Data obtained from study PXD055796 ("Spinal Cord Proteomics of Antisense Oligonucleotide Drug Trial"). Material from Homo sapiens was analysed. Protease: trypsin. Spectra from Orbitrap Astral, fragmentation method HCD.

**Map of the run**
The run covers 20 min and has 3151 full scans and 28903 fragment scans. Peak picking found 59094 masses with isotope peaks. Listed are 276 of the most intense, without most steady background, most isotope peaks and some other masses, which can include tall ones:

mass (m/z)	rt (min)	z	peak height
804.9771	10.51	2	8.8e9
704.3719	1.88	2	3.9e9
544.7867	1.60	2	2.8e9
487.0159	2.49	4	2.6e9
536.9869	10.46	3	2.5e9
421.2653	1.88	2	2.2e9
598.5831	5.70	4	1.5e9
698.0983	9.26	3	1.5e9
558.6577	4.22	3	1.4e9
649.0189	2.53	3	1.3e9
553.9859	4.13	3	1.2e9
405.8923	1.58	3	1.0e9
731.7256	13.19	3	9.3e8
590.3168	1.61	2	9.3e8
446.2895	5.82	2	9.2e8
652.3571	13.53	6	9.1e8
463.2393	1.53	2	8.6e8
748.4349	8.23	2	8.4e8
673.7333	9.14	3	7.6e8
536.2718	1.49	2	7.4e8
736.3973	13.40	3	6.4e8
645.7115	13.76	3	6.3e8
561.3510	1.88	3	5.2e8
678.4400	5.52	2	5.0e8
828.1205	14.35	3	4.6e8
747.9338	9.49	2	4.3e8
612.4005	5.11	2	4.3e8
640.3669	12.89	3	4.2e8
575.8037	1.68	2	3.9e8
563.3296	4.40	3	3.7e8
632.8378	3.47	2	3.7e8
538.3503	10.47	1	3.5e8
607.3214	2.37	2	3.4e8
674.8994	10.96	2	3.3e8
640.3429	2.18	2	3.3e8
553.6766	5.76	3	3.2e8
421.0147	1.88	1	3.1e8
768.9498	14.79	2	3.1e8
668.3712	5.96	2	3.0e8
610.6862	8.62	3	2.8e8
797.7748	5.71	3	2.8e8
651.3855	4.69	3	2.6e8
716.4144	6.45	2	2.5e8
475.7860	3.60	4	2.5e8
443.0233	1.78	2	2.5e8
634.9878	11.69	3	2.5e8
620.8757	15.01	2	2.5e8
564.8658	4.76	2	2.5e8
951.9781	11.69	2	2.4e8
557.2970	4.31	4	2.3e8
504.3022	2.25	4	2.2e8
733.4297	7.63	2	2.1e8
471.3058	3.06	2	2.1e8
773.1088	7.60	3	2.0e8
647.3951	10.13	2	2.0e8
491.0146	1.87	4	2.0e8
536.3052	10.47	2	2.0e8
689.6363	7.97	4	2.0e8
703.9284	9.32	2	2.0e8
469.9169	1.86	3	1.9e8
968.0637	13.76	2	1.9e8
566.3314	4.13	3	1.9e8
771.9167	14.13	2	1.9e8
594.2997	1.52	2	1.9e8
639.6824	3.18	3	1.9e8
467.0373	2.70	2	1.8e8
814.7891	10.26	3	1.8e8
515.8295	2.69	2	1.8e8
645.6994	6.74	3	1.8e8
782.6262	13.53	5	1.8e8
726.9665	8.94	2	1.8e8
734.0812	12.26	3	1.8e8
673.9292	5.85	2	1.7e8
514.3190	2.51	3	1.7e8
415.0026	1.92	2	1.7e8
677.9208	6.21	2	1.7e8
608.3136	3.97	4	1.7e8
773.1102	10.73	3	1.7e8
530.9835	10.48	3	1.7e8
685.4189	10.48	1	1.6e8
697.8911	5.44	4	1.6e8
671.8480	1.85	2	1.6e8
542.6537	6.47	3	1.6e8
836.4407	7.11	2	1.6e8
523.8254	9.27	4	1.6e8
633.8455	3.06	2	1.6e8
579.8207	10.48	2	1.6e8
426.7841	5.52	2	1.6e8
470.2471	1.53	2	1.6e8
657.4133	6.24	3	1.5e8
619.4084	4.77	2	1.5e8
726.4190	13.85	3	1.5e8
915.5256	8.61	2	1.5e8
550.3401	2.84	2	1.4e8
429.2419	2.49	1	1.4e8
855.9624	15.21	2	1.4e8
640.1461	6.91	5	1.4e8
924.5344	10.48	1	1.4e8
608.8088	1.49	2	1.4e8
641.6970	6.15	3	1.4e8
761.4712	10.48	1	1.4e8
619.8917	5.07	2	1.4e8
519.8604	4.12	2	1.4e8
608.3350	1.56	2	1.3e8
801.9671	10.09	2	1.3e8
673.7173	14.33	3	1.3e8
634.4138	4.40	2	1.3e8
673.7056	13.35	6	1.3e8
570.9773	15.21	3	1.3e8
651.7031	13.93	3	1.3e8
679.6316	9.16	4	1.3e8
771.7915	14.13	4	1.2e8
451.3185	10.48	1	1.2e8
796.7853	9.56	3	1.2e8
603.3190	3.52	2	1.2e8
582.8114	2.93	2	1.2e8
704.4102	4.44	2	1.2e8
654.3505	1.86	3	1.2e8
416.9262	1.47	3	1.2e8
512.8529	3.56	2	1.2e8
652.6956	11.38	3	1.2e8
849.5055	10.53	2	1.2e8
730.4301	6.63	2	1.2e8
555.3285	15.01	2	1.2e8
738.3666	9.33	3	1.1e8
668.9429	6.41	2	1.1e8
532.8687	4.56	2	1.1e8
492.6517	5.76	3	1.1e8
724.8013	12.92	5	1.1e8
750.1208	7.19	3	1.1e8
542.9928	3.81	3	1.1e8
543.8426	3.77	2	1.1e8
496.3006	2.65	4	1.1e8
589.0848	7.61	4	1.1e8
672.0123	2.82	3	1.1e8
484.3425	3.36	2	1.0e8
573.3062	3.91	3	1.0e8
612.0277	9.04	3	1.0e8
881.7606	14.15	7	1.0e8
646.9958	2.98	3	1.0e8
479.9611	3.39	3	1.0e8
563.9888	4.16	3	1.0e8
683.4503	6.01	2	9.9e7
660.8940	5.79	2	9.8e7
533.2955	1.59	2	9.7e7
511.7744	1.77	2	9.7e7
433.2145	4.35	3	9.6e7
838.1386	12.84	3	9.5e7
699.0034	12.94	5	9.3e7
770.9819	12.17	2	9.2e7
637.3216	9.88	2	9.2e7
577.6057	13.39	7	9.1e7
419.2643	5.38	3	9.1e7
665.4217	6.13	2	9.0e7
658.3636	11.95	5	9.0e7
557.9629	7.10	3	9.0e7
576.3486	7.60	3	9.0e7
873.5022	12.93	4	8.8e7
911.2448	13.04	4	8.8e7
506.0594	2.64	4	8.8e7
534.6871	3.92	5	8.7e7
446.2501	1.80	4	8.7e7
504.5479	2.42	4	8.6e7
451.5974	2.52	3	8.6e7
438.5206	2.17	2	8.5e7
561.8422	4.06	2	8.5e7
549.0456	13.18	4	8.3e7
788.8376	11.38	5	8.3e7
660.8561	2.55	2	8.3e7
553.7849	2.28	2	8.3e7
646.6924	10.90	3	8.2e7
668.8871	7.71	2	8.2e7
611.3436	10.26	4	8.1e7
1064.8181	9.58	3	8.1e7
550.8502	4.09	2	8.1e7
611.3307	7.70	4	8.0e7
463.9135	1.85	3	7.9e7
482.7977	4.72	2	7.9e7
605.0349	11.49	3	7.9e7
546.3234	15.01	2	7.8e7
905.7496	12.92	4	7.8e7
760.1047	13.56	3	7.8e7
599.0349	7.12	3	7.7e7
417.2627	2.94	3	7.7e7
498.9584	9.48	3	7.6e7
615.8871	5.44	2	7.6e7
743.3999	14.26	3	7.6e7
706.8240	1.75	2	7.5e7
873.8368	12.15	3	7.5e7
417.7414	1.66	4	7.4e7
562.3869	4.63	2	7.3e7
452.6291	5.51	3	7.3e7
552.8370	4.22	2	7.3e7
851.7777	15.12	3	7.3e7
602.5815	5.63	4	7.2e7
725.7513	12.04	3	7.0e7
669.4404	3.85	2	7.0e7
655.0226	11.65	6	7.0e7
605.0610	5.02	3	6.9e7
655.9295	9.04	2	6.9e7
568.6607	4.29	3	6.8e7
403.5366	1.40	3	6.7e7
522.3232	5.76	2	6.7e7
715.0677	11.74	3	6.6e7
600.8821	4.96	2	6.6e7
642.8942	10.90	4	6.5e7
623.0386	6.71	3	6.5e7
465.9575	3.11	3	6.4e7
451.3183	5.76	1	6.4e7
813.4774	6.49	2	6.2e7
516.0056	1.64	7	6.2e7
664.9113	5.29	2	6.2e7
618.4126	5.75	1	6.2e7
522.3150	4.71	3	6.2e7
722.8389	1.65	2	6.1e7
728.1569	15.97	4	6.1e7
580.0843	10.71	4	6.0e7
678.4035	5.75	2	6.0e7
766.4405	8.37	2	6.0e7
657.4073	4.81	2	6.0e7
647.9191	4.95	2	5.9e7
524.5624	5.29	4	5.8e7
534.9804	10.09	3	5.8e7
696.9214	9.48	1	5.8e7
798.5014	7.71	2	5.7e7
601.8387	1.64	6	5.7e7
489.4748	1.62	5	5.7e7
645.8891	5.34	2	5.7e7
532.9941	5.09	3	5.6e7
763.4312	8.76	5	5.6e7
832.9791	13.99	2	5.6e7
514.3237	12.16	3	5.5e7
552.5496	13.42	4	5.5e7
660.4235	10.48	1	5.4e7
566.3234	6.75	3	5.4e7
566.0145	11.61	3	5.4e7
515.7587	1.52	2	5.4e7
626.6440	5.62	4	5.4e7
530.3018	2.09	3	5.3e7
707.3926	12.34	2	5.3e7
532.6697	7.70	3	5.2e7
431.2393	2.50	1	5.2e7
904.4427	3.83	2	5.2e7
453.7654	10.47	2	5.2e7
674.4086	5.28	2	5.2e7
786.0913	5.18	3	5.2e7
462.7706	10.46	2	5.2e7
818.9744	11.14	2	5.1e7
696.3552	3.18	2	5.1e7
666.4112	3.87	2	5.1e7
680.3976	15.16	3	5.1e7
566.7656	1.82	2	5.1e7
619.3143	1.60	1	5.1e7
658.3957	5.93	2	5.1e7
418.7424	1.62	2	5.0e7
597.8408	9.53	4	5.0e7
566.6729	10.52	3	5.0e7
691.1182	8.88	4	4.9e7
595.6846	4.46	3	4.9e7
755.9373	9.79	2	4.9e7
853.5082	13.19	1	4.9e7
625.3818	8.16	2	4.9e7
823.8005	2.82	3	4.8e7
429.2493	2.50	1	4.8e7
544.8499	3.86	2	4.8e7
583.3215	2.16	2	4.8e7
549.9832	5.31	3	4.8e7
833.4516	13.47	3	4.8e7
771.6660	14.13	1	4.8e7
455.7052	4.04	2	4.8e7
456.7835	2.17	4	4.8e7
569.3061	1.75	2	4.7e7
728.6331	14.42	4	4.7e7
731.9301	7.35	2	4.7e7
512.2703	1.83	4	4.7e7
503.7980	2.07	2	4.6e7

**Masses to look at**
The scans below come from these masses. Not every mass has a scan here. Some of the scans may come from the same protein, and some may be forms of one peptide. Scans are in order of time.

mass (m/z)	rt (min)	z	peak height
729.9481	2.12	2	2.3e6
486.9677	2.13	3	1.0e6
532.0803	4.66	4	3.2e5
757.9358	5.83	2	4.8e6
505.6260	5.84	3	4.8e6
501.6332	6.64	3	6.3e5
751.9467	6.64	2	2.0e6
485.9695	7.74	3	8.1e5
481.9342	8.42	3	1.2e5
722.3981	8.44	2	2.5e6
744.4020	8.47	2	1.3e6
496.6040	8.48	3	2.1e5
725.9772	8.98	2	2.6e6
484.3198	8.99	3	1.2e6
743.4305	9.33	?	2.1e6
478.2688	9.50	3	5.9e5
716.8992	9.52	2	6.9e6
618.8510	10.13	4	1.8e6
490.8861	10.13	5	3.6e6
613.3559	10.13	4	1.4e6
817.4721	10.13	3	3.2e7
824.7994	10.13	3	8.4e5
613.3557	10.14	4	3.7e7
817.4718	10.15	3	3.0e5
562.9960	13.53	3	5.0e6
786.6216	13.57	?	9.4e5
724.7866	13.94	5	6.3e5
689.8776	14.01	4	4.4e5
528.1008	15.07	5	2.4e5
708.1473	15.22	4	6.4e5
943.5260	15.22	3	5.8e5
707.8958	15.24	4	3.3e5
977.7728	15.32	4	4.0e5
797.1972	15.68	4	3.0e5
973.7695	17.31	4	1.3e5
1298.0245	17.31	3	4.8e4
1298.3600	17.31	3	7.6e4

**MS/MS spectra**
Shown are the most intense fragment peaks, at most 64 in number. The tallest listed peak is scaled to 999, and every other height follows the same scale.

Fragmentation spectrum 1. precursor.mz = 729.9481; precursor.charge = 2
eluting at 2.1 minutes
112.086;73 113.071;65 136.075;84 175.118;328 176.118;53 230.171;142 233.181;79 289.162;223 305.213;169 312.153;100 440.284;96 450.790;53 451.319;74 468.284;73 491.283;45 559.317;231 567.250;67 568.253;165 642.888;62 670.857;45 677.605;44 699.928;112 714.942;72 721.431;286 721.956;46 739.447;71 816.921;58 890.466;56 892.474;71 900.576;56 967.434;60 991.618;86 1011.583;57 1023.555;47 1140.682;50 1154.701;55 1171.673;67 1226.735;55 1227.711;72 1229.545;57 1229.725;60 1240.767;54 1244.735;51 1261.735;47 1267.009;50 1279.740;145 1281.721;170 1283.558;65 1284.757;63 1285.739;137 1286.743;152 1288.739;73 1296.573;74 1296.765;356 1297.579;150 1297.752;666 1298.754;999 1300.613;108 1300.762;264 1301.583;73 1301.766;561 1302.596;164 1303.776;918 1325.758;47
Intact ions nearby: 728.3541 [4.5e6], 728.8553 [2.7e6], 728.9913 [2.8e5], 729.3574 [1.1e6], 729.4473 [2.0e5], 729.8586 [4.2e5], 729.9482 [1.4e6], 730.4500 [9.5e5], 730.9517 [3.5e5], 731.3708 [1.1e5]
Annotated peaks:
| m/z | ion |
|---|---|
| 175.118 | y1 |
| 559.317 | y5 |
| 991.618 | y6 |
| 900.576 | b2 |
| 642.888 | b6²⁺ |
| 440.284 | a1 |
| 721.431 | prec-NH3²⁺ |
| 112.086 | R-NH3 immonium |
| 136.075 | Y immonium |
| 305.213 | whole tag |
Proposed peptides: {"[TMTpro]-YK[TMTpro]PSSLR": "medium"}
Source protein: NADH dehydrogenase [ubiquinone] 1 beta subcomplex subunit 4 (NDUFB4, O95168), if the peptide is right

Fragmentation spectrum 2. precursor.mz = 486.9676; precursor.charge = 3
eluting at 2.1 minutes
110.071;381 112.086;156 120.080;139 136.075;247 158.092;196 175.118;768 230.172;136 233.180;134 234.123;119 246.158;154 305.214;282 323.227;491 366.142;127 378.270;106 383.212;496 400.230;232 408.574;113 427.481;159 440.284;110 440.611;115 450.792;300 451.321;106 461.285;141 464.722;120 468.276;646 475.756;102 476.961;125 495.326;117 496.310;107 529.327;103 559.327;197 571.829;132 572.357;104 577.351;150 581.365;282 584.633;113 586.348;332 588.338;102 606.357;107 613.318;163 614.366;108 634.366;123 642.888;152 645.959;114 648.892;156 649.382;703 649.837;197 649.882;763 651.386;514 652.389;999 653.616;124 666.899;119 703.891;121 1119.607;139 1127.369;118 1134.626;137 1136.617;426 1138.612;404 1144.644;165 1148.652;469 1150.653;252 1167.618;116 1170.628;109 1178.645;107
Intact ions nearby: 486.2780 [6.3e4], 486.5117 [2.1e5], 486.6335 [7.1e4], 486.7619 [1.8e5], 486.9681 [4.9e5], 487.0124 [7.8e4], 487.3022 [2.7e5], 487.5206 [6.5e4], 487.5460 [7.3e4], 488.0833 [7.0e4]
Annotated peaks:
| m/z | ion |
|---|---|
| 175.118 | y1 |
| 559.327 | y5 |
| 496.310 | y6²⁺ |
| 468.276 | b1 |
| 450.792 | b2²⁺ |
| 586.348 | b5²⁺ |
| 642.888 | b6²⁺ |
| 158.092 | y1-NH3 |
| 577.351 | b5-H2O²⁺ |
| 440.284 | a1 |
| 112.086 | R-NH3 immonium |
| 136.075 | Y immonium |
| 305.214 | whole tag |
Proposed peptides: {"[TMTpro]-YK[TMTpro]PSSLR": "fairly high"}
Source protein: NADH dehydrogenase [ubiquinone] 1 beta subcomplex subunit 4 (NDUFB4, O95168)

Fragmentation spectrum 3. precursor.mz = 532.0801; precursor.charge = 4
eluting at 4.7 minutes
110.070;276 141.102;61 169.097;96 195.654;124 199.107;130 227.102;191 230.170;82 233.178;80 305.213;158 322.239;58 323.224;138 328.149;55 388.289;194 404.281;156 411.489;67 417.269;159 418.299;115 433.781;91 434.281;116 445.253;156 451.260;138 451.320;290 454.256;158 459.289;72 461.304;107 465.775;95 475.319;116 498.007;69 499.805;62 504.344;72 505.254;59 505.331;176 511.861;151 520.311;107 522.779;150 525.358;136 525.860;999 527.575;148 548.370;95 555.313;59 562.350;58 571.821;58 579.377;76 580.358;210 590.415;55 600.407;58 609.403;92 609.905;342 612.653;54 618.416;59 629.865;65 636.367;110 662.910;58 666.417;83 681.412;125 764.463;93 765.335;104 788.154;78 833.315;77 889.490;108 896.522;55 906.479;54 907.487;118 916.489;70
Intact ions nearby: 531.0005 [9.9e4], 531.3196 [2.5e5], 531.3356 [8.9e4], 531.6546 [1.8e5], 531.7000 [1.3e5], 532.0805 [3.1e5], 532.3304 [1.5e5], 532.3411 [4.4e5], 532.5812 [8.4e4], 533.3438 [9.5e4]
Annotated peaks:
| m/z | ion |
|---|---|
| 451.320 | y1 |
| 580.358 | y2 |
| 681.412 | y3 |
| 454.256 | y5²⁺ |
| 404.281 | b1 |
| 505.331 | b2 |
| 618.416 | b3 |
| 525.860 | b4²⁺ |
| 609.905 | b6²⁺ |
| 562.350 | y2-H2O |
| 889.490 | y5-H2O |
| 445.253 | y5-H2O²⁺ |
| 600.407 | b3-H2O |
| 764.463 | b9-H2O²⁺ |
| 590.415 | a3 |
| 527.575 | prec-H2O⁴⁺ |
| 328.149 | internal-PET |
| 305.213 | whole tag |
Proposed peptides: {"[TMTpro]-VTIK[TMTpro]PAPETEK[TMTpro]": "high"}
Source protein: Complement C3 (C3, P01024)

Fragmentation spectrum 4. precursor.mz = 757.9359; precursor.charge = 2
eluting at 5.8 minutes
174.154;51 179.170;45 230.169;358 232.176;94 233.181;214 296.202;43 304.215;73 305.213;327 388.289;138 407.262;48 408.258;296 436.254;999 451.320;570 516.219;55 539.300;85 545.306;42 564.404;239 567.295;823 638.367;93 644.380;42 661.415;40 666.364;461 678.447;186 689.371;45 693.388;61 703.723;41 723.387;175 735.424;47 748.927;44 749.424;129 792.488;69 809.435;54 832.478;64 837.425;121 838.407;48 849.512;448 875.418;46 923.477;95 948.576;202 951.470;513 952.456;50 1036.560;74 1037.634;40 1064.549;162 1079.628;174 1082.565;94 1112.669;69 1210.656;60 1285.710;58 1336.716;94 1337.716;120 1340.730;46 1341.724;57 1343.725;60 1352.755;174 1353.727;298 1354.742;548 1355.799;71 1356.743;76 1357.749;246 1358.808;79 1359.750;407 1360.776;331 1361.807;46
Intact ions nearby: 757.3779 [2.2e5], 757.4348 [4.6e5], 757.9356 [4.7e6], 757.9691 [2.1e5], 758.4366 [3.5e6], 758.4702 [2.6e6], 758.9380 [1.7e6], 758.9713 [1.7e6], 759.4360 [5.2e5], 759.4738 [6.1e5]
Annotated peaks:
| m/z | ion |
|---|---|
| 451.320 | y1 |
| 564.404 | y2 |
| 678.447 | y3 |
| 792.488 | y4 |
| 849.512 | y5 |
| 948.576 | y6 |
| 1079.628 | y7 |
| 436.254 | b1 |
| 567.295 | b2 |
| 666.364 | b3 |
| 723.387 | b4 |
| 837.425 | b5 |
| 951.470 | b6 |
| 1064.549 | b7 |
| 661.415 | y3-NH3 |
| 832.478 | y5-NH3 |
| 408.258 | a1 |
| 539.300 | a2 |
| 638.367 | a3 |
| 809.435 | a5 |
| 923.477 | a6 |
| 1036.560 | a7 |
| 748.927 | prec-H2O²⁺ |
| 749.424 | prec-NH3²⁺ |
| 305.213 | whole tag |
Proposed peptides: {"[TMTpro]-MMVGNNLK[TMTpro]": "high"}
Source protein: Calcineurin subunit B type 1 (PPP3R1, P63098)

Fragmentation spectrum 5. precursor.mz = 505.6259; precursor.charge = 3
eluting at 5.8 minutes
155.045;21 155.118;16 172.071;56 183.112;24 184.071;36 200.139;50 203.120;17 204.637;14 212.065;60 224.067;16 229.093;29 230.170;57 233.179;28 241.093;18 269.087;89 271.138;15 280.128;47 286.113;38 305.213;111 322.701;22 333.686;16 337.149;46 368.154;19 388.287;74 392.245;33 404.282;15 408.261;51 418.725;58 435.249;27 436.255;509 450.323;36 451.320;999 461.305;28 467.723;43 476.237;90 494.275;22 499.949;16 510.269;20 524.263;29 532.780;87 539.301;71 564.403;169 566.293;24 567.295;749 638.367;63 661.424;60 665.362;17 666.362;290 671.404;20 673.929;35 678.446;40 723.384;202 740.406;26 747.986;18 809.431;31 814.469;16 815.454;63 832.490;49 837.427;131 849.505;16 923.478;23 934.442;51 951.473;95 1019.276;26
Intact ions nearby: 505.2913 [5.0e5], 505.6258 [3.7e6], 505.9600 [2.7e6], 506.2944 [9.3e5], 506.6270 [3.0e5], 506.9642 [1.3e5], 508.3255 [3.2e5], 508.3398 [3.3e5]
The same neutral mass as scan 4, at another charge and at about the same time. Shared peaks include that scan's b3, b4, b5, b6, y1, y2, y3 and y5.
Annotated peaks:
| m/z | ion |
|---|---|
| 451.320 | y1 |
| 564.403 | y2 |
| 678.446 | y3 |
| 849.505 | y5 |
| 436.255 | b1 |
| 567.295 | b2 |
| 666.362 | b3 |
| 723.384 | b4 |
| 837.427 | b5 |
| 951.473 | b6 |
| 661.424 | y3-NH3 |
| 832.490 | y5-NH3 |
| 934.442 | b6-NH3 |
| 408.261 | a1 |
| 539.301 | a2 |
| 638.367 | a3 |
| 809.431 | a5 |
| 923.478 | a6 |
| 499.949 | prec-NH3³⁺ |
| 172.071 | internal-GN |
| 229.093 | internal-NN |
| 271.138 | internal-VGN |
| 286.113 | internal-GNN |
| 305.213 | whole tag |
Proposed peptides: {"[TMTpro]-MMVGNNLK[TMTpro]": "high"}
Source protein: Calcineurin subunit B type 1 (PPP3R1, P63098)

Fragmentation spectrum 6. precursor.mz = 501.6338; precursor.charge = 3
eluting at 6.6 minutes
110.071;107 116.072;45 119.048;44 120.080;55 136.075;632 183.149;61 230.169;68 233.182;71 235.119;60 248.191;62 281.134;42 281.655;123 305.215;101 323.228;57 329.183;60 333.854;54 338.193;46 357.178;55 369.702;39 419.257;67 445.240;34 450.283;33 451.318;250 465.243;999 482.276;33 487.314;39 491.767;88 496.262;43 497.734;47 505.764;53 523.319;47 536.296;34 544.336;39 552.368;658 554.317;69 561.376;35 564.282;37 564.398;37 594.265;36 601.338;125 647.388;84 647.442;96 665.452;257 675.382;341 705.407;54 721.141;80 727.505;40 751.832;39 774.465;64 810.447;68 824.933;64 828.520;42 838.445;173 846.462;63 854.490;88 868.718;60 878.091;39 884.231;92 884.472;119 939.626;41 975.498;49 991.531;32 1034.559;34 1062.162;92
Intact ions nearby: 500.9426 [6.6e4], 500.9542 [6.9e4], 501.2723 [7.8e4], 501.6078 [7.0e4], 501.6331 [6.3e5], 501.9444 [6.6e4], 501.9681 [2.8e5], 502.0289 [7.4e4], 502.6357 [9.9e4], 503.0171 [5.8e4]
Annotated peaks:
| m/z | ion |
|---|---|
| 451.318 | y1 |
| 552.368 | y2 |
| 665.452 | y3 |
| 828.520 | y4 |
| 465.243 | b1 |
| 675.382 | b3 |
| 838.445 | b4 |
| 647.442 | y3-H2O |
| 1034.559 | b6-H2O |
| 647.388 | a3 |
| 810.447 | a4 |
| 136.075 | Y immonium |
| 305.215 | whole tag |
Proposed peptides: {"[TMTpro]-C[Carbamidomethyl]PLYITK[TMTpro]": "high"}
Source protein: Dihydropyrimidinase-related protein 2 (DPYSL2, Q16555)

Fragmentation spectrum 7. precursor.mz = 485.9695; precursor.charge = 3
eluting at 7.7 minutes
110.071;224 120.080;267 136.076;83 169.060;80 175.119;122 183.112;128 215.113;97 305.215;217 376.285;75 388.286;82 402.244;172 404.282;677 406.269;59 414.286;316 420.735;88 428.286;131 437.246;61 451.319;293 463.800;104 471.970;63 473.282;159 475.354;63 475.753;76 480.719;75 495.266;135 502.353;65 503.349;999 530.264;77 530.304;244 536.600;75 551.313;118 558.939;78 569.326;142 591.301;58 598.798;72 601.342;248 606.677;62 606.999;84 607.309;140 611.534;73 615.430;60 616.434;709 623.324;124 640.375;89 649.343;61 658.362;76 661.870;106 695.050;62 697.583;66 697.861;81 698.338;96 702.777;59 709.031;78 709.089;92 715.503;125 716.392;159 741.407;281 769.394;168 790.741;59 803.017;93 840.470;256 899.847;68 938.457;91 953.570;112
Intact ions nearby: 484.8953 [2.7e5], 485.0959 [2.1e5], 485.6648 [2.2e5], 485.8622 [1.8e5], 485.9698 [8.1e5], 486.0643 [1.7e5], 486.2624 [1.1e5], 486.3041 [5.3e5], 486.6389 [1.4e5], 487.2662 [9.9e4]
Annotated peaks:
| m/z | ion |
|---|---|
| 175.119 | y1 |
| 402.244 | y4 |
| 473.282 | y5 |
| 530.304 | y6 |
| 601.342 | y7 |
| 658.362 | y8 |
| 741.407 | y9 |
| 840.470 | y10 |
| 420.735 | y10²⁺ |
| 404.282 | b1 |
| 503.349 | b2 |
| 616.434 | b3 |
| 715.503 | b4 |
| 215.113 | y2-NH3 |
| 376.285 | a1 |
| 475.354 | a2 |
| 183.112 | internal-VT[Dehydrated] |
| 305.215 | whole tag |
Proposed peptides: {"[TMTpro]-VVLVT[Dehydrated]GAGAGLGR": "fairly high"}
Source protein: Peroxisomal multifunctional enzyme type 2 (HSD17B4, P51659)

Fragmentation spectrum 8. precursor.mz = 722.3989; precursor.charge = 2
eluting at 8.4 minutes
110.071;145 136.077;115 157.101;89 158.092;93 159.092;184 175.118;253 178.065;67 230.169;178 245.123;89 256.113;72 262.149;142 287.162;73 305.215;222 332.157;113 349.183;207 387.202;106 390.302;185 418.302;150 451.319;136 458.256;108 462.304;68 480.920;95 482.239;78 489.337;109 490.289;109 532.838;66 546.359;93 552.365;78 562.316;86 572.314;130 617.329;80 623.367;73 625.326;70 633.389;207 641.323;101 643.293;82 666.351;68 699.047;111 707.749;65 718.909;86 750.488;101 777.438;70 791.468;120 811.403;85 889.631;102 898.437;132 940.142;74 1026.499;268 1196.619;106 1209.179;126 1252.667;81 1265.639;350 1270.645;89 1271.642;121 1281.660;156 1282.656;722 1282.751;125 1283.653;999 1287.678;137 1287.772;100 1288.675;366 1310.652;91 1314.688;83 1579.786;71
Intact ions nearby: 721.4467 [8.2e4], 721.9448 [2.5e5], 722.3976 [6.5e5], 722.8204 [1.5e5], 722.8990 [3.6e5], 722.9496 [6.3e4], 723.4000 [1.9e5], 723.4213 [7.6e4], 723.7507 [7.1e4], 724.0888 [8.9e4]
Annotated peaks:
| m/z | ion |
|---|---|
| 175.118 | y1 |
| 262.149 | y2 |
| 349.183 | y3 |
| 625.326 | y5 |
| 811.403 | y6 |
| 898.437 | y7 |
| 1026.499 | y8 |
| 418.302 | b1 |
| 546.359 | b2 |
| 633.389 | b3 |
| 158.092 | y1-NH3 |
| 245.123 | y2-NH3 |
| 332.157 | y3-NH3 |
| 1252.667 | b8-NH3 |
| 390.302 | a1 |
| 387.202 | internal-SWL |
| 136.077 | Y immonium |
| 159.092 | W immonium |
| 305.215 | whole tag |
Proposed peptides: {"[TMTpro]-LQSWLYSSR": "high"}
Source protein: NADH dehydrogenase [ubiquinone] 1 alpha subcomplex subunit 10, mitochondrial (NDUFA10, O95299)

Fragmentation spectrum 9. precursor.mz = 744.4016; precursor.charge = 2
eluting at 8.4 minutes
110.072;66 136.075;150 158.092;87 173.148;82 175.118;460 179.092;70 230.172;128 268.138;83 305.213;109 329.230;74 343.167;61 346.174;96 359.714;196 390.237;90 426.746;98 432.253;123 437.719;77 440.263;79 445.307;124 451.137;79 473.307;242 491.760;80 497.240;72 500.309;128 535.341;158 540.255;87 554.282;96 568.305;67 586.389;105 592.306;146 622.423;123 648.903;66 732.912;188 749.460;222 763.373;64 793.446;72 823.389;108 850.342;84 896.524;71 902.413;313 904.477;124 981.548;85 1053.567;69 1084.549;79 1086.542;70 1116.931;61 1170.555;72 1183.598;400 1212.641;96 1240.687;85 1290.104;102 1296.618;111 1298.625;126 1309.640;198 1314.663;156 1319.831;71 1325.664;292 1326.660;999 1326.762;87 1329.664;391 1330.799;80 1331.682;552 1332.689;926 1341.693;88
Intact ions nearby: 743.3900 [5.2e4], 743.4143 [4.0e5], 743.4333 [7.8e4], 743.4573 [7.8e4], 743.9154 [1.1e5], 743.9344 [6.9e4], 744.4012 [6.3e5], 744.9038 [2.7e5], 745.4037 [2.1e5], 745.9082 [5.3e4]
Annotated peaks:
| m/z | ion |
|---|---|
| 175.118 | y1 |
| 432.253 | y4 |
| 902.413 | y7 |
| 1086.542 | y9 |
| 473.307 | b2 |
| 586.389 | b3 |
| 749.460 | b4 |
| 896.524 | b5 |
| 158.092 | y1-NH3 |
| 445.307 | a2 |
| 136.075 | Y immonium |
| 305.213 | whole tag |
Proposed peptides: {"[TMTpro]-PALYFC[Carbamidomethyl]GSIR": "high"}
Source protein: 5-hydroxymethyl-dUMP N-hydrolase (DNPH1, O43598)

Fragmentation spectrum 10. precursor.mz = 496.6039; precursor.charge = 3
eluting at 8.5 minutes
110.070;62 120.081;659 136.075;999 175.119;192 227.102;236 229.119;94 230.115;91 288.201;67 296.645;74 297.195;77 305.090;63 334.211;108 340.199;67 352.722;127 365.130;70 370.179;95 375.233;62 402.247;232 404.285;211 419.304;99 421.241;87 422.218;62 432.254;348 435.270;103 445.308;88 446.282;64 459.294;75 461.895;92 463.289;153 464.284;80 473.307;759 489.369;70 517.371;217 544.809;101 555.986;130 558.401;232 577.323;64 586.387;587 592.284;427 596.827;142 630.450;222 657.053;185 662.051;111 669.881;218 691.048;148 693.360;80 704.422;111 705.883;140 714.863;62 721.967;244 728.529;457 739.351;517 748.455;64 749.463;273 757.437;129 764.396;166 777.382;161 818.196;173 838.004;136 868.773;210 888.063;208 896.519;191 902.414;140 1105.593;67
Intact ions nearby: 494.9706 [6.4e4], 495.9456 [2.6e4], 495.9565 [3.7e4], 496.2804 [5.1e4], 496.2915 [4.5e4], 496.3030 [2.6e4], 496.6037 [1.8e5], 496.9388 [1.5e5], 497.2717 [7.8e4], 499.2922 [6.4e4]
Same neutral mass as scan 9, at another charge and at about the same time. The peaks in common include that scan's b2, b3, b5, y1, y4 and y7.
Annotated peaks:
| m/z | ion |
|---|---|
| 175.119 | y1 |
| 288.201 | y2 |
| 375.233 | y3 |
| 432.254 | y4 |
| 592.284 | y5 |
| 296.645 | y5²⁺ |
| 739.351 | y6 |
| 370.179 | y6²⁺ |
| 902.414 | y7 |
| 473.307 | b2 |
| 586.387 | b3 |
| 896.519 | b5 |
| 445.308 | a2 |
| 305.090 | internal-C[Carbamidomethyl]GS |
| 120.081 | F immonium |
| 136.075 | Y immonium |
Proposed peptides: {"[TMTpro]-PALYFC[Carbamidomethyl]GSIR": "high"}
Source protein: 5-hydroxymethyl-dUMP N-hydrolase (DNPH1, O43598)

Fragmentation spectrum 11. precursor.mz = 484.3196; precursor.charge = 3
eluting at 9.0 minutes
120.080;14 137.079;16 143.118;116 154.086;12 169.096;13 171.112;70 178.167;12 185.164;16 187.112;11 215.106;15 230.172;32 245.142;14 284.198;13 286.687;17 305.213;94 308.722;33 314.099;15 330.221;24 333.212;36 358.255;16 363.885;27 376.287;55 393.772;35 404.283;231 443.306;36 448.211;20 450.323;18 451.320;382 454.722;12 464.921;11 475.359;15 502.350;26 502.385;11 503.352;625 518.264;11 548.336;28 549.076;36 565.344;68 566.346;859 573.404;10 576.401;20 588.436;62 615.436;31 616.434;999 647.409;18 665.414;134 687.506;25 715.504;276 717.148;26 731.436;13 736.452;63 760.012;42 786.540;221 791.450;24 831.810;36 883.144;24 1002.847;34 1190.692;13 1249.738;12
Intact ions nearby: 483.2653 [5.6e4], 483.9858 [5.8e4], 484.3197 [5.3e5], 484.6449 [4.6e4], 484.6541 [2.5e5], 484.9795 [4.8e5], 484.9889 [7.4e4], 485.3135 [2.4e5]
Annotated peaks:
| m/z | ion |
|---|---|
| 451.320 | y1 |
| 566.346 | y2 |
| 665.414 | y3 |
| 333.212 | y3²⁺ |
| 736.452 | y4 |
| 404.283 | b1 |
| 503.352 | b2 |
| 616.434 | b3 |
| 715.504 | b4 |
| 786.540 | b5 |
| 548.336 | y2-H2O |
| 647.409 | y3-H2O |
| 376.287 | a1 |
| 475.359 | a2 |
| 588.436 | a3 |
| 687.506 | a4 |
| 143.118 | internal-VA-CO |
| 171.112 | internal-VA |
| 284.198 | internal-LVA |
| 305.213 | whole tag |
Proposed peptides: {"[TMTpro]-VVLVAVDK[TMTpro]": "high"}
Source protein: Complement C3 (C3, P01024)

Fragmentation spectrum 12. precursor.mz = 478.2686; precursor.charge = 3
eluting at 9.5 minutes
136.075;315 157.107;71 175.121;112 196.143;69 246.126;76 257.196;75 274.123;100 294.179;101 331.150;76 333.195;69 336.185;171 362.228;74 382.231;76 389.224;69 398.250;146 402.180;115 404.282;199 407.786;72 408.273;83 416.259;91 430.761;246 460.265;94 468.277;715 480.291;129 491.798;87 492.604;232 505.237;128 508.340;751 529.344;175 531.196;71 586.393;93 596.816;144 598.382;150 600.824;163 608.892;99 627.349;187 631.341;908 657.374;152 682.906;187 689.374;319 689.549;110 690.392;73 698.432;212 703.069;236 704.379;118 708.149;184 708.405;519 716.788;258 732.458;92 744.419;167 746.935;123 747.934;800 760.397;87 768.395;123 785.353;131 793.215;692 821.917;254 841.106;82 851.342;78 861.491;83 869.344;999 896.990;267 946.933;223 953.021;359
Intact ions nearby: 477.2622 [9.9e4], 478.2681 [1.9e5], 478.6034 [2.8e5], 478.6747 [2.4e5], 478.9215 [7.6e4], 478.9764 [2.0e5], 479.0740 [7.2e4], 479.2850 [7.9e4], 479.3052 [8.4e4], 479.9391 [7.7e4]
Annotated peaks:
| m/z | ion |
|---|---|
| 175.121 | y1 |
| 416.259 | y3 |
| 529.344 | y4 |
| 689.374 | y5 |
| 468.277 | b1 |
| 631.341 | b2 |
| 744.419 | b3 |
| 157.107 | y1-H2O |
| 398.250 | y3-H2O |
| 402.180 | internal-C[Carbamidomethyl]LQ |
| 136.075 | Y immonium |
Proposed peptides: {"[TMTpro]-YYLC[Carbamidomethyl]LQLR": "high"}
Source protein: Band 4.1-like protein 1 (EPB41L1, Q9H4G0) (or a close relative)

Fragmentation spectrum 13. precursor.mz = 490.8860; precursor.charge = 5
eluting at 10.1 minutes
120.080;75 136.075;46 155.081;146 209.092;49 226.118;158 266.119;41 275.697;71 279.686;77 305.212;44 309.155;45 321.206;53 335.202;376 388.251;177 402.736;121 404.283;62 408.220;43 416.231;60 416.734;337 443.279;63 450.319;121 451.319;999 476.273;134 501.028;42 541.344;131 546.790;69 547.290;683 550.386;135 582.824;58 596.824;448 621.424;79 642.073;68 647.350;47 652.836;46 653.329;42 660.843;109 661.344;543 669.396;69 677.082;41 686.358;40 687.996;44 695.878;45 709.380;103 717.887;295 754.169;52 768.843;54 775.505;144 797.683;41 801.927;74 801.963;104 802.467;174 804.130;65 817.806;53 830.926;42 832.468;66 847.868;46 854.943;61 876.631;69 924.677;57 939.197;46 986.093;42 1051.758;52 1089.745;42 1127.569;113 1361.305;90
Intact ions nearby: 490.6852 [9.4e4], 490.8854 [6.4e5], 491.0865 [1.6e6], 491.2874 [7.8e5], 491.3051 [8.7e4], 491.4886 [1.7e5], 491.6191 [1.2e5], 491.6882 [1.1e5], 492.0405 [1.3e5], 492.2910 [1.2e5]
Annotated peaks:
| m/z | ion |
|---|---|
| 451.319 | y1 |
| 550.386 | y2 |
| 275.697 | y2²⁺ |
| 621.424 | y3 |
| 388.251 | y5²⁺ |
| 404.283 | b1 |
| 541.344 | b2 |
| 669.396 | b3 |
| 335.202 | b3²⁺ |
| 832.468 | b4 |
| 416.734 | b4²⁺ |
| 547.290 | b6²⁺ |
| 596.824 | b7²⁺ |
| 661.344 | b8²⁺ |
| 717.887 | b9²⁺ |
| 408.220 | b4-NH3²⁺ |
| 652.836 | b8-NH3²⁺ |
| 709.380 | b9-NH3²⁺ |
| 155.081 | internal-PG |
| 226.118 | internal-QP |
| 120.080 | F immonium |
| 136.075 | Y immonium |
| 305.212 | whole tag |
Proposed peptides: {"[TMTpro]-VHQYFNVELIQPGAVK[TMTpro]": "high"}
Source protein: Complement C3 (C3, P01024)

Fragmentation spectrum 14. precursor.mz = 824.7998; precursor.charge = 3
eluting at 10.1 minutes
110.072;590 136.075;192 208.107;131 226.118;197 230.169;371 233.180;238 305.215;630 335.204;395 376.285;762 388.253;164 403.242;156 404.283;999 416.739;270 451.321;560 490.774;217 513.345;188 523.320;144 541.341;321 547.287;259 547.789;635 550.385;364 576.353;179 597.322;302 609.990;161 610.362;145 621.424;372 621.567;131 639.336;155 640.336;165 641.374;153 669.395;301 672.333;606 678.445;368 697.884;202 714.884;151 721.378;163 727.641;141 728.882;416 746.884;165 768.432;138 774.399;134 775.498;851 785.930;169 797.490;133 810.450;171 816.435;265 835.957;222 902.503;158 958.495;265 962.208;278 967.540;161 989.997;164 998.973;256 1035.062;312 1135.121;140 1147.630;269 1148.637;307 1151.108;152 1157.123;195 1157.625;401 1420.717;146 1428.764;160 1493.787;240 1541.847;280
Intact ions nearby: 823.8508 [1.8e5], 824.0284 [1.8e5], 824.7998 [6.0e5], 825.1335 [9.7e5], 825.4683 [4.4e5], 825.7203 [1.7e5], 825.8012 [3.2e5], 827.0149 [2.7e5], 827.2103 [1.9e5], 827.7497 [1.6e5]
Relative to scan 13, the neutral mass is about 21.98 Da heavier. The peaks in common include scan 13's b3, b3²⁺, b4²⁺, b6²⁺, y1, y2, y3 and y5²⁺. Moved by the same mass, divided by the ion's charge: that scan's b8²⁺ to 672.333, b9²⁺ to 728.882.
Annotated peaks:
| m/z | ion |
|---|---|
| 451.321 | y1 |
| 550.385 | y2 |
| 621.424 | y3 |
| 678.445 | y4 |
| 775.498 | y5 |
| 388.253 | y5²⁺ |
| 902.503 | y13²⁺ |
| 1035.062 | y15²⁺ |
| 404.283 | b1 |
| 541.341 | b2 |
| 669.395 | b3 |
| 335.204 | b3²⁺ |
| 416.739 | b4²⁺ |
| 547.287 | b6²⁺ |
| 672.333 | b8²⁺ |
| 728.882 | b9²⁺ |
| 376.285 | a1 |
| 513.345 | a2 |
| 226.118 | internal-QP |
| 110.072 | H immonium |
| 136.075 | Y immonium |
| 305.215 | whole tag |
Proposed peptides: {"[TMTpro]-VHQYFNVELIQPGAVK[TMTpro] + a sodium ion in place of a proton (+21.982 Da) (site open)": "fairly high"}
Source protein: Complement C3 (C3, P01024)

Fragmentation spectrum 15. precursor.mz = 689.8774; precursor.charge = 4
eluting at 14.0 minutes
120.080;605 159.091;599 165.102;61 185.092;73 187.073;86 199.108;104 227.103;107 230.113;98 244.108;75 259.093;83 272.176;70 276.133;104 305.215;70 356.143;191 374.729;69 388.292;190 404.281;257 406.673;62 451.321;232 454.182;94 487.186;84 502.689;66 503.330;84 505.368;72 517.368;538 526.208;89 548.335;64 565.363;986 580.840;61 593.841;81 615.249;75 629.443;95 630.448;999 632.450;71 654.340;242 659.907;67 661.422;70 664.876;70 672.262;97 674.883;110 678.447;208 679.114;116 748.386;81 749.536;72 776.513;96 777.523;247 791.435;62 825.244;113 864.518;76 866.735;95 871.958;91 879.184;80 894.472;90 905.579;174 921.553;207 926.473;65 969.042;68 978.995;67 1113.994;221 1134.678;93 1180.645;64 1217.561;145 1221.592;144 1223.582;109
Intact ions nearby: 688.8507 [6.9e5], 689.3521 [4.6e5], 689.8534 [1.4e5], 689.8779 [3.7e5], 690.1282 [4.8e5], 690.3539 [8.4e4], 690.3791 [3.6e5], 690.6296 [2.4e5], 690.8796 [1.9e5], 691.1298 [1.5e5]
Annotated peaks:
| m/z | ion |
|---|---|
| 451.321 | y1 |
| 565.363 | y2 |
| 678.447 | y3 |
| 864.518 | y4 |
| 921.553 | y5 |
| 1180.645 | y7 |
| 926.473 | y13²⁺ |
| 404.281 | b1 |
| 517.368 | b2 |
| 630.448 | b3 |
| 777.523 | b4 |
| 905.579 | b5 |
| 1134.678 | b7 |
| 548.335 | y2-NH3 |
| 661.422 | y3-NH3 |
| 185.092 | internal-SP |
| 199.108 | internal-PE-CO |
| 227.103 | internal-PE |
| 230.113 | internal-QT |
| 244.108 | internal-GW |
| 259.093 | internal-EE |
| 276.133 | internal-FQ |
| 356.143 | internal-PEE |
| 487.186 | internal-PEEM |
| 672.262 | internal-PEEMQG |
| 120.080 | F immonium |
| 159.091 | W immonium |
| 305.215 | whole tag |
Proposed peptides: {"[TMTpro]-VLLFQTQSPEEMQGWINK[TMTpro]": "high"}
Source protein: PH and SEC7 domain-containing protein 3 (PSD3, Q9NYI0)

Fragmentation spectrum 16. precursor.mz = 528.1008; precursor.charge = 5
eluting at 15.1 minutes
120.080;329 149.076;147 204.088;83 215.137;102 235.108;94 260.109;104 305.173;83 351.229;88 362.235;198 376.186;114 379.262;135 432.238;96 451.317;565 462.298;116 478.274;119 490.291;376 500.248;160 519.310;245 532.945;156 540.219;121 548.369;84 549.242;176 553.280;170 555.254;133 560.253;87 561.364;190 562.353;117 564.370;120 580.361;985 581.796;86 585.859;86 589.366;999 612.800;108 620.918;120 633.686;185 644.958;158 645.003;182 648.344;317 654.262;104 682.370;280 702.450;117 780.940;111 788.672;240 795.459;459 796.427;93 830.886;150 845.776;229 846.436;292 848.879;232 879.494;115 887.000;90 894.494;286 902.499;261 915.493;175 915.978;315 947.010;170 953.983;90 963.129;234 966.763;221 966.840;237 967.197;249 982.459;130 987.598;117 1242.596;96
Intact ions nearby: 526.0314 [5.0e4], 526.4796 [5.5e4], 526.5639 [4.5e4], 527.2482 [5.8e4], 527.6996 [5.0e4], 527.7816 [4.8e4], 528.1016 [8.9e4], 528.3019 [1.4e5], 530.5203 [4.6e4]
Annotated peaks:
| m/z | ion |
|---|---|
| 451.317 | y1 |
| 580.361 | y2 |
| 585.859 | y7²⁺ |
| 362.235 | b1 |
| 490.291 | b2 |
| 589.366 | b3 |
| 702.450 | b4 |
| 915.493 | b13²⁺ |
| 562.353 | y2-H2O |
| 462.298 | a2 |
| 561.364 | a3 |
| 376.186 | internal-LFD |
| 478.274 | internal-HLNL |
| 540.219 | internal-C[Carbamidomethyl]EHL |
| 120.080 | F immonium |
Proposed peptides: {"[TMTpro]-GQVLFDLVC[Carbamidomethyl]EHLNLLEK[TMTpro] via the M+1 peak": "high"}
Source protein: Band 4.1-like protein 1 (EPB41L1, Q9H4G0)

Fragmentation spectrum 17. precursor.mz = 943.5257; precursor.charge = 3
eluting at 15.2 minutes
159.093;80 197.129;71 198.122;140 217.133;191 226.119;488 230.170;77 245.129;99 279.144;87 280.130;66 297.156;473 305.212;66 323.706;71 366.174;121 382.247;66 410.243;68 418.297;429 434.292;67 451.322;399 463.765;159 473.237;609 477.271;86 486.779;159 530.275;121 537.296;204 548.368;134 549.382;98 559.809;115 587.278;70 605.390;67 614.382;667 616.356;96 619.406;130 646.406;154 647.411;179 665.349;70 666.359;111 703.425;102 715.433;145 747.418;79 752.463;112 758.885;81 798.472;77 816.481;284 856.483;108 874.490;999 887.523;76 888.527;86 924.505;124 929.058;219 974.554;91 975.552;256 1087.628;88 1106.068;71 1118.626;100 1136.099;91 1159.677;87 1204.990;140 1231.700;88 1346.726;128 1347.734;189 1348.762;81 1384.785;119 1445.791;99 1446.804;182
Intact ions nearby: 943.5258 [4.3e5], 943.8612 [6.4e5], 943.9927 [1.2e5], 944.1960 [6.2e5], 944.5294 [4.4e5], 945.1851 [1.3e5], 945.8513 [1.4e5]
Annotated peaks:
| m/z | ion |
|---|---|
| 451.322 | y1 |
| 614.382 | y2 |
| 715.433 | y3 |
| 816.481 | y4 |
| 887.523 | y5 |
| 974.554 | y6 |
| 1087.628 | y7 |
| 418.297 | b1 |
| 646.406 | b3 |
| 703.425 | b4 |
| 874.490 | b6 |
| 1118.626 | b8 |
| 1231.700 | b9 |
| 1346.726 | b10 |
| 1445.791 | b11 |
| 434.292 | y1-NH3 |
| 798.472 | y4-H2O |
| 856.483 | b6-H2O |
| 297.156 | internal-PQA |
| 473.237 | internal-PFLD |
| 305.212 | whole tag |
| 888.527 | y5 isotope |
| 1347.734 | b10 isotope |
Proposed peptides: {"[TMTpro]-ILDGGNPFLDVPQALSATTYK[TMTpro]": "high"}
Source protein: PH and SEC7 domain-containing protein 2 (PSD2, Q9BQI7)

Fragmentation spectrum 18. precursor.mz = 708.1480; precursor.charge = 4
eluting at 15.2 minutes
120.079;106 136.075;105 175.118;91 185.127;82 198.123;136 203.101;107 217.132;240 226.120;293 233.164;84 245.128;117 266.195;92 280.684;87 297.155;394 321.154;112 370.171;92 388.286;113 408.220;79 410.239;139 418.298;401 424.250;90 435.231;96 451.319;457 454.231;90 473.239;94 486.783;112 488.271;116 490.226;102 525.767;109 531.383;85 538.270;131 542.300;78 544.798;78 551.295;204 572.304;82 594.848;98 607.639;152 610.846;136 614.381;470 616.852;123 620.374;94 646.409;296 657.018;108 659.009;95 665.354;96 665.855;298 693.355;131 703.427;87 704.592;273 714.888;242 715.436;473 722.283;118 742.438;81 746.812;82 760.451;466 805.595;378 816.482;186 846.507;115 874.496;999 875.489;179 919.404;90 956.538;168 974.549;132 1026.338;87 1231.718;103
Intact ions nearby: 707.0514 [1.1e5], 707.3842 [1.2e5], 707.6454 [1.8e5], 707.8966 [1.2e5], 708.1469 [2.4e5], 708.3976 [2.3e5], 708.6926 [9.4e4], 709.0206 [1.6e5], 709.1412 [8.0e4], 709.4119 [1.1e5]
Annotated peaks:
| m/z | ion |
|---|---|
| 451.319 | y1 |
| 614.381 | y2 |
| 715.436 | y3 |
| 816.482 | y4 |
| 974.549 | y6 |
| 418.298 | b1 |
| 531.383 | b2 |
| 646.409 | b3 |
| 703.427 | b4 |
| 760.451 | b5 |
| 874.496 | b6 |
| 1231.718 | b9 |
| 956.538 | y6-H2O |
| 742.438 | b5-H2O |
| 185.127 | internal-AL |
| 198.123 | internal-PQ-CO |
| 203.101 | internal-TT |
| 217.132 | internal-PF-CO |
| 226.120 | internal-PQ |
| 245.128 | internal-PF |
| 297.155 | internal-PQA |
| 410.239 | internal-PQAL |
| 473.239 | internal-PFLD |
| 572.304 | internal-PFLDV |
| 120.079 | F immonium |
| 136.075 | Y immonium |
Proposed peptides: {"[TMTpro]-ILDGGNPFLDVPQALSATTYK[TMTpro] via the M+1 peak": "high"}
Source protein: PH and SEC7 domain-containing protein 2 (PSD2, Q9BQI7)

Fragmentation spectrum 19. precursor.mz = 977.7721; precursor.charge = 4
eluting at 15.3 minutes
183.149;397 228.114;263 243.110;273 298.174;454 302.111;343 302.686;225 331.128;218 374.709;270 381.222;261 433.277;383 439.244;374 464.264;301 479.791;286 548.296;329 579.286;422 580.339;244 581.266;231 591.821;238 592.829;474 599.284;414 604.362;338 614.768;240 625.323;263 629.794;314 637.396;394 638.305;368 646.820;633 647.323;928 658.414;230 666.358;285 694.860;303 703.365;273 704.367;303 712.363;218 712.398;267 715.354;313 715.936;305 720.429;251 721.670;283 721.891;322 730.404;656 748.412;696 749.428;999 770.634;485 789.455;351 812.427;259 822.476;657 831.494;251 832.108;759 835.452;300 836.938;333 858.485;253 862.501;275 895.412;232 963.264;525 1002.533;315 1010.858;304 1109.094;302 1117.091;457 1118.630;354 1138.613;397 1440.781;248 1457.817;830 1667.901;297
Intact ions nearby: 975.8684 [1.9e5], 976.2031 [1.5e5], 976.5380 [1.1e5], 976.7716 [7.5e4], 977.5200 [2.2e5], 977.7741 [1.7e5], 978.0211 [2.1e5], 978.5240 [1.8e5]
Annotated peaks:
| m/z | ion |
|---|---|
| 637.396 | y2 |
| 822.476 | y4 |
| 591.821 | y7²⁺ |
| 1117.091 | y16²⁺ |
| 433.277 | b1 |
| 548.296 | b2 |
| 748.412 | b4 |
| 835.452 | b5 |
| 1118.630 | y7-CH4SO |
| 704.367 | y9-NH3²⁺ |
| 1457.817 | y10-CH4SO |
| 730.404 | b4-H2O |
Proposed peptides: {"[TMTpro]-QDSLSSQNQLGVLPLSWDIPELVNM[Oxidation]GQWK[TMTpro] via the M+1 peak": "medium"}
Source protein: Complement C3 (C3, P01024), if the peptide is right

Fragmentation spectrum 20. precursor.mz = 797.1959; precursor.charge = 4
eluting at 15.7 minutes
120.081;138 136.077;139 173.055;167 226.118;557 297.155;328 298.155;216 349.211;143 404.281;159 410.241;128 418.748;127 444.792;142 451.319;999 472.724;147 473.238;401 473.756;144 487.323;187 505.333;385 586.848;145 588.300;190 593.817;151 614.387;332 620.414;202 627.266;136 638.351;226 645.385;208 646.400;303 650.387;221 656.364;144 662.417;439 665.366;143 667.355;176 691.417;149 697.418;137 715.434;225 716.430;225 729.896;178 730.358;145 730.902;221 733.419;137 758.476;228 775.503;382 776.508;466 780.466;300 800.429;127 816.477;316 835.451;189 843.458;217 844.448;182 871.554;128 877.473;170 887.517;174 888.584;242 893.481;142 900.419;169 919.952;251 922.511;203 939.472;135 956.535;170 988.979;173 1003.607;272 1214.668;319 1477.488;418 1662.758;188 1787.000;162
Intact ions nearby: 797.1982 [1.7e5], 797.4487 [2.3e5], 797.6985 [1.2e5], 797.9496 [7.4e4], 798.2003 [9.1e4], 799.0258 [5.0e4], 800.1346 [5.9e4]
Annotated peaks:
| m/z | ion |
|---|---|
| 451.319 | y1 |
| 614.387 | y2 |
| 715.434 | y3 |
| 816.477 | y4 |
| 887.517 | y5 |
| 404.281 | b1 |
| 505.333 | b2 |
| 662.417 | b3 |
| 775.503 | b4 |
| 888.584 | b5 |
| 444.792 | b5²⁺ |
| 1003.607 | b6 |
| 697.418 | y3-H2O |
| 349.211 | y3-H2O²⁺ |
| 956.535 | y6-H2O |
| 733.419 | y11-NH3²⁺ |
| 487.323 | b2-H2O |
| 645.385 | b3-NH3 |
| 758.476 | b4-NH3 |
| 871.554 | b5-NH3 |
| 1214.668 | b9-NH3 |
| 656.364 | b10-NH3²⁺ |
| 729.896 | b11-NH3²⁺ |
| 843.458 | b13-H2O²⁺ |
| 893.481 | b14-NH3²⁺ |
| 173.055 | internal-DG |
| 226.118 | internal-PQ |
| 297.155 | internal-PQA |
| 410.241 | internal-PQAL |
| 473.238 | internal-PFLD |
| 120.081 | F immonium |
| 136.077 | Y immonium |
Proposed peptides: {"[TMTpro]-VTR[Deamidated]ILDGGNPFLDVPQALSATTYK[TMTpro]": "low"}
Source protein: PH and SEC7 domain-containing protein 2 (PSD2, Q9BQI7), if the peptide is right

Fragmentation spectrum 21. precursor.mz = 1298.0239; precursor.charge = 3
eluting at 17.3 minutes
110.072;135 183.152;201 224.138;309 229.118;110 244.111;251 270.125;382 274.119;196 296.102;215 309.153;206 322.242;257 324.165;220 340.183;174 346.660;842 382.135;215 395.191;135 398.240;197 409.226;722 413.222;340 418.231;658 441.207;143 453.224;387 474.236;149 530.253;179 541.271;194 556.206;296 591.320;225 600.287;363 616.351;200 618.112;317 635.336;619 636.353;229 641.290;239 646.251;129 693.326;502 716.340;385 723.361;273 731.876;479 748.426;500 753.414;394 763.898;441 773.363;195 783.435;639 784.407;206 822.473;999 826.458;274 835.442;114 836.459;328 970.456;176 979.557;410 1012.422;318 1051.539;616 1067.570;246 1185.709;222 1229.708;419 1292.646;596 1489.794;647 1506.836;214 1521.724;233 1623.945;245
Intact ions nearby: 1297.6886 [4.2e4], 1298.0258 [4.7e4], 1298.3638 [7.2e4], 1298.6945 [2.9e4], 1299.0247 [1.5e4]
Annotated peaks:
| m/z | ion |
|---|---|
| 1067.570 | y6 |
| 753.414 | y10²⁺ |
| 635.336 | b3 |
| 748.426 | b4 |
| 1292.646 | b9 |
| 398.240 | internal-QLGV |
Proposed peptides: {"[TMTpro]-QDSLSSQNQLGVLPLSWDIPELVNMGQWK[TMTpro] via the M+1 peak": "fairly high"}
Source protein: Complement C3 (C3, P01024)

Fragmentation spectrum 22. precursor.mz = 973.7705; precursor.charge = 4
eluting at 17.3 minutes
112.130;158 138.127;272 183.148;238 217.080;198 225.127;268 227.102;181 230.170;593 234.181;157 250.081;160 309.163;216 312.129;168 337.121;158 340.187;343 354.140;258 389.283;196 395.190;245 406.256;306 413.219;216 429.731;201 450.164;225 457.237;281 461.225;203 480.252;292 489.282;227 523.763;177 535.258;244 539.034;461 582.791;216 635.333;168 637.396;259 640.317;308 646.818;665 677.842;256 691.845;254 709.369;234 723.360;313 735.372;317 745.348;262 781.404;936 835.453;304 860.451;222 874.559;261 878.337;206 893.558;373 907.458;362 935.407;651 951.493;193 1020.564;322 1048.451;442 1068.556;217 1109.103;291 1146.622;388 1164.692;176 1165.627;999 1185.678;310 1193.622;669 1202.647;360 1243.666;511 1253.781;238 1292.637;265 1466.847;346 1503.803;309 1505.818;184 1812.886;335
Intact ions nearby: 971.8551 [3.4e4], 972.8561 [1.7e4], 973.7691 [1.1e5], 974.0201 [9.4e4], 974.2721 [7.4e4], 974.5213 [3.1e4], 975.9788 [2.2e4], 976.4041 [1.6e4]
Annotated peaks:
| m/z | ion |
|---|---|
| 637.396 | y2 |
| 1505.818 | y10 |
| 1109.103 | y16²⁺ |
| 1165.627 | y17²⁺ |
| 1243.666 | y19²⁺ |
| 635.333 | b3 |
| 835.453 | b5 |
| 1292.637 | b9 |
| 951.493 | y13-H2O²⁺ |
Proposed peptides: {"[TMTpro]-QDSLSSQNQLGVLPLSWDIPELVNMGQWK[TMTpro] via the M+1 peak": "fairly high"}
Source protein: Complement C3 (C3, P01024)

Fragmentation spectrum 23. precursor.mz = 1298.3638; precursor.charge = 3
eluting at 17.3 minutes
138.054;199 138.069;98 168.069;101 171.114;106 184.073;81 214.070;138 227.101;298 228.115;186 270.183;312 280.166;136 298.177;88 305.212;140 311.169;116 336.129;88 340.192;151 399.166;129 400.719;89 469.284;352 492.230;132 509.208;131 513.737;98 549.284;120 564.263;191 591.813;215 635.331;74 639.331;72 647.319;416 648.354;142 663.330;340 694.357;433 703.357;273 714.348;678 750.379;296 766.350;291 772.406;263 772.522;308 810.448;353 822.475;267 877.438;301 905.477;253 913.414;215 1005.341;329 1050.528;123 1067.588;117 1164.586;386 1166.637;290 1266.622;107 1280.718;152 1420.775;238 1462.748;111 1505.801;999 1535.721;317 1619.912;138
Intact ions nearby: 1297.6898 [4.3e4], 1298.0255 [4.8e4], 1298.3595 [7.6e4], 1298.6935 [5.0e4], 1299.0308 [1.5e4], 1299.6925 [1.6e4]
Annotated peaks:
| m/z | ion |
|---|---|
| 822.475 | y4 |
| 1166.637 | y7 |
| 1505.801 | y10 |
| 635.331 | b3 |
| 1050.528 | b7 |
| 1164.586 | b8 |
| 1462.748 | b11 |
| 305.212 | whole tag |
Proposed peptides: {"[TMTpro]-QDSLSSQNQLGVLPLSWDIPELVNMGQWK[TMTpro] via the M+2 peak": "medium"}
Source protein: Complement C3 (C3, P01024), if the peptide is right

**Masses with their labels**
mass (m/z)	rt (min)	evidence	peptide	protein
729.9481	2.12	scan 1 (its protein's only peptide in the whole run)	[TMTpro]-YK[TMTpro]PSSLR (uncertain)	NDUFB4, if the peptide is right (rests on one peptide)
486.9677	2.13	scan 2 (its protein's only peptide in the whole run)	[TMTpro]-YK[TMTpro]PSSLR	NDUFB4 (rests on one peptide)
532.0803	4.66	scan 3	[TMTpro]-VTIK[TMTpro]PAPETEK[TMTpro]	C3
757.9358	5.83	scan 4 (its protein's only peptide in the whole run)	[TMTpro]-MMVGNNLK[TMTpro]	PPP3R1 (rests on one peptide)
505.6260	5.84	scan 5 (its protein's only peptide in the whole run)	[TMTpro]-MMVGNNLK[TMTpro]	PPP3R1 (rests on one peptide)
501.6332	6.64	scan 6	[TMTpro]-C[Carbamidomethyl]PLYITK[TMTpro]	DPYSL2
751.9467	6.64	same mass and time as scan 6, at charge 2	[TMTpro]-C[Carbamidomethyl]PLYITK[TMTpro]	DPYSL2
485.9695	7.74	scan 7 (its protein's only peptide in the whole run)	[TMTpro]-VVLVT[Dehydrated]GAGAGLGR	HSD17B4 (rests on one peptide)
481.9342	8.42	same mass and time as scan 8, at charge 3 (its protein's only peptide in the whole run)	[TMTpro]-LQSWLYSSR	NDUFA10 (rests on one peptide)
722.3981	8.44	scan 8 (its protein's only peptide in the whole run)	[TMTpro]-LQSWLYSSR	NDUFA10 (rests on one peptide)
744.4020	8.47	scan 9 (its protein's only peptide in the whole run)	[TMTpro]-PALYFC[Carbamidomethyl]GSIR	DNPH1 (rests on one peptide)
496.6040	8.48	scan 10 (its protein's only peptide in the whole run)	[TMTpro]-PALYFC[Carbamidomethyl]GSIR	DNPH1 (rests on one peptide)
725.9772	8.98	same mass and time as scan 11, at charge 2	[TMTpro]-VVLVAVDK[TMTpro]	C3
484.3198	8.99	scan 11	[TMTpro]-VVLVAVDK[TMTpro]	C3
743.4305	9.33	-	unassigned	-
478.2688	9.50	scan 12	[TMTpro]-YYLC[Carbamidomethyl]LQLR	EPB41L1 (or a close relative)
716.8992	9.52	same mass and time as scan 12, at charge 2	[TMTpro]-YYLC[Carbamidomethyl]LQLR	EPB41L1 (or a close relative)
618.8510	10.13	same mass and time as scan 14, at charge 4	[TMTpro]-VHQYFNVELIQPGAVK[TMTpro] with a sodium ion in place of a proton (+21.982 Da) (unlocalised)	C3
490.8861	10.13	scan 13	[TMTpro]-VHQYFNVELIQPGAVK[TMTpro]	C3
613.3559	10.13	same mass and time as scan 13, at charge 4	[TMTpro]-VHQYFNVELIQPGAVK[TMTpro]	C3
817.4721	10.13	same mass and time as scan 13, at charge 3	[TMTpro]-VHQYFNVELIQPGAVK[TMTpro]	C3
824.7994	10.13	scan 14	[TMTpro]-VHQYFNVELIQPGAVK[TMTpro] with a sodium ion in place of a proton (+21.982 Da) (unlocalised)	C3
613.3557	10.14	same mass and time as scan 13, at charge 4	[TMTpro]-VHQYFNVELIQPGAVK[TMTpro]	C3
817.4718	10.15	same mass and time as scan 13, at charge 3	[TMTpro]-VHQYFNVELIQPGAVK[TMTpro]	C3
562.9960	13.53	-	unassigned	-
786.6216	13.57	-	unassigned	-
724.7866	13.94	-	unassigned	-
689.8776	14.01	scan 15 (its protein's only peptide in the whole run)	[TMTpro]-VLLFQTQSPEEMQGWINK[TMTpro]	PSD3 (rests on one peptide)
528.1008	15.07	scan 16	[TMTpro]-GQVLFDLVC[Carbamidomethyl]EHLNLLEK[TMTpro] via the M+1 peak	EPB41L1
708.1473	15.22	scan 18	[TMTpro]-ILDGGNPFLDVPQALSATTYK[TMTpro] via the M+1 peak	PSD2
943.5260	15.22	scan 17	[TMTpro]-ILDGGNPFLDVPQALSATTYK[TMTpro]	PSD2
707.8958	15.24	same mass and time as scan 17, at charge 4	[TMTpro]-ILDGGNPFLDVPQALSATTYK[TMTpro]	PSD2
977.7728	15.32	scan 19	[TMTpro]-QDSLSSQNQLGVLPLSWDIPELVNM[Oxidation]GQWK[TMTpro] via the M+1 peak (uncertain)	C3, if the peptide is right
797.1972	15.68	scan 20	[TMTpro]-VTR[Deamidated]ILDGGNPFLDVPQALSATTYK[TMTpro] (only a guess)	PSD2, if the peptide is right
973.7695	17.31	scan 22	[TMTpro]-QDSLSSQNQLGVLPLSWDIPELVNMGQWK[TMTpro] via the M+1 peak	C3
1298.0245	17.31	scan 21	[TMTpro]-QDSLSSQNQLGVLPLSWDIPELVNMGQWK[TMTpro] via the M+1 peak	C3
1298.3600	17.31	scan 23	[TMTpro]-QDSLSSQNQLGVLPLSWDIPELVNMGQWK[TMTpro] via the M+2 peak (uncertain)	C3, if the peptide is right

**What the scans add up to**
- Scans 3, 11, 13, 14, 21 and 22: 4 peptides of Complement C3 (C3, P01024). These scans cover residues 177-205, 593-600, 1365-1375 and 1463-1478 of its 1663 residues. Scans 19 and 23 may belong here too.
- Scans 12 and 16: 2 peptides of Band 4.1-like protein 1 (EPB41L1, Q9H4G0). These scans cover residues 119-135 and 190-197 of its 881 residues. 1 of the peptides could also come from a close relative.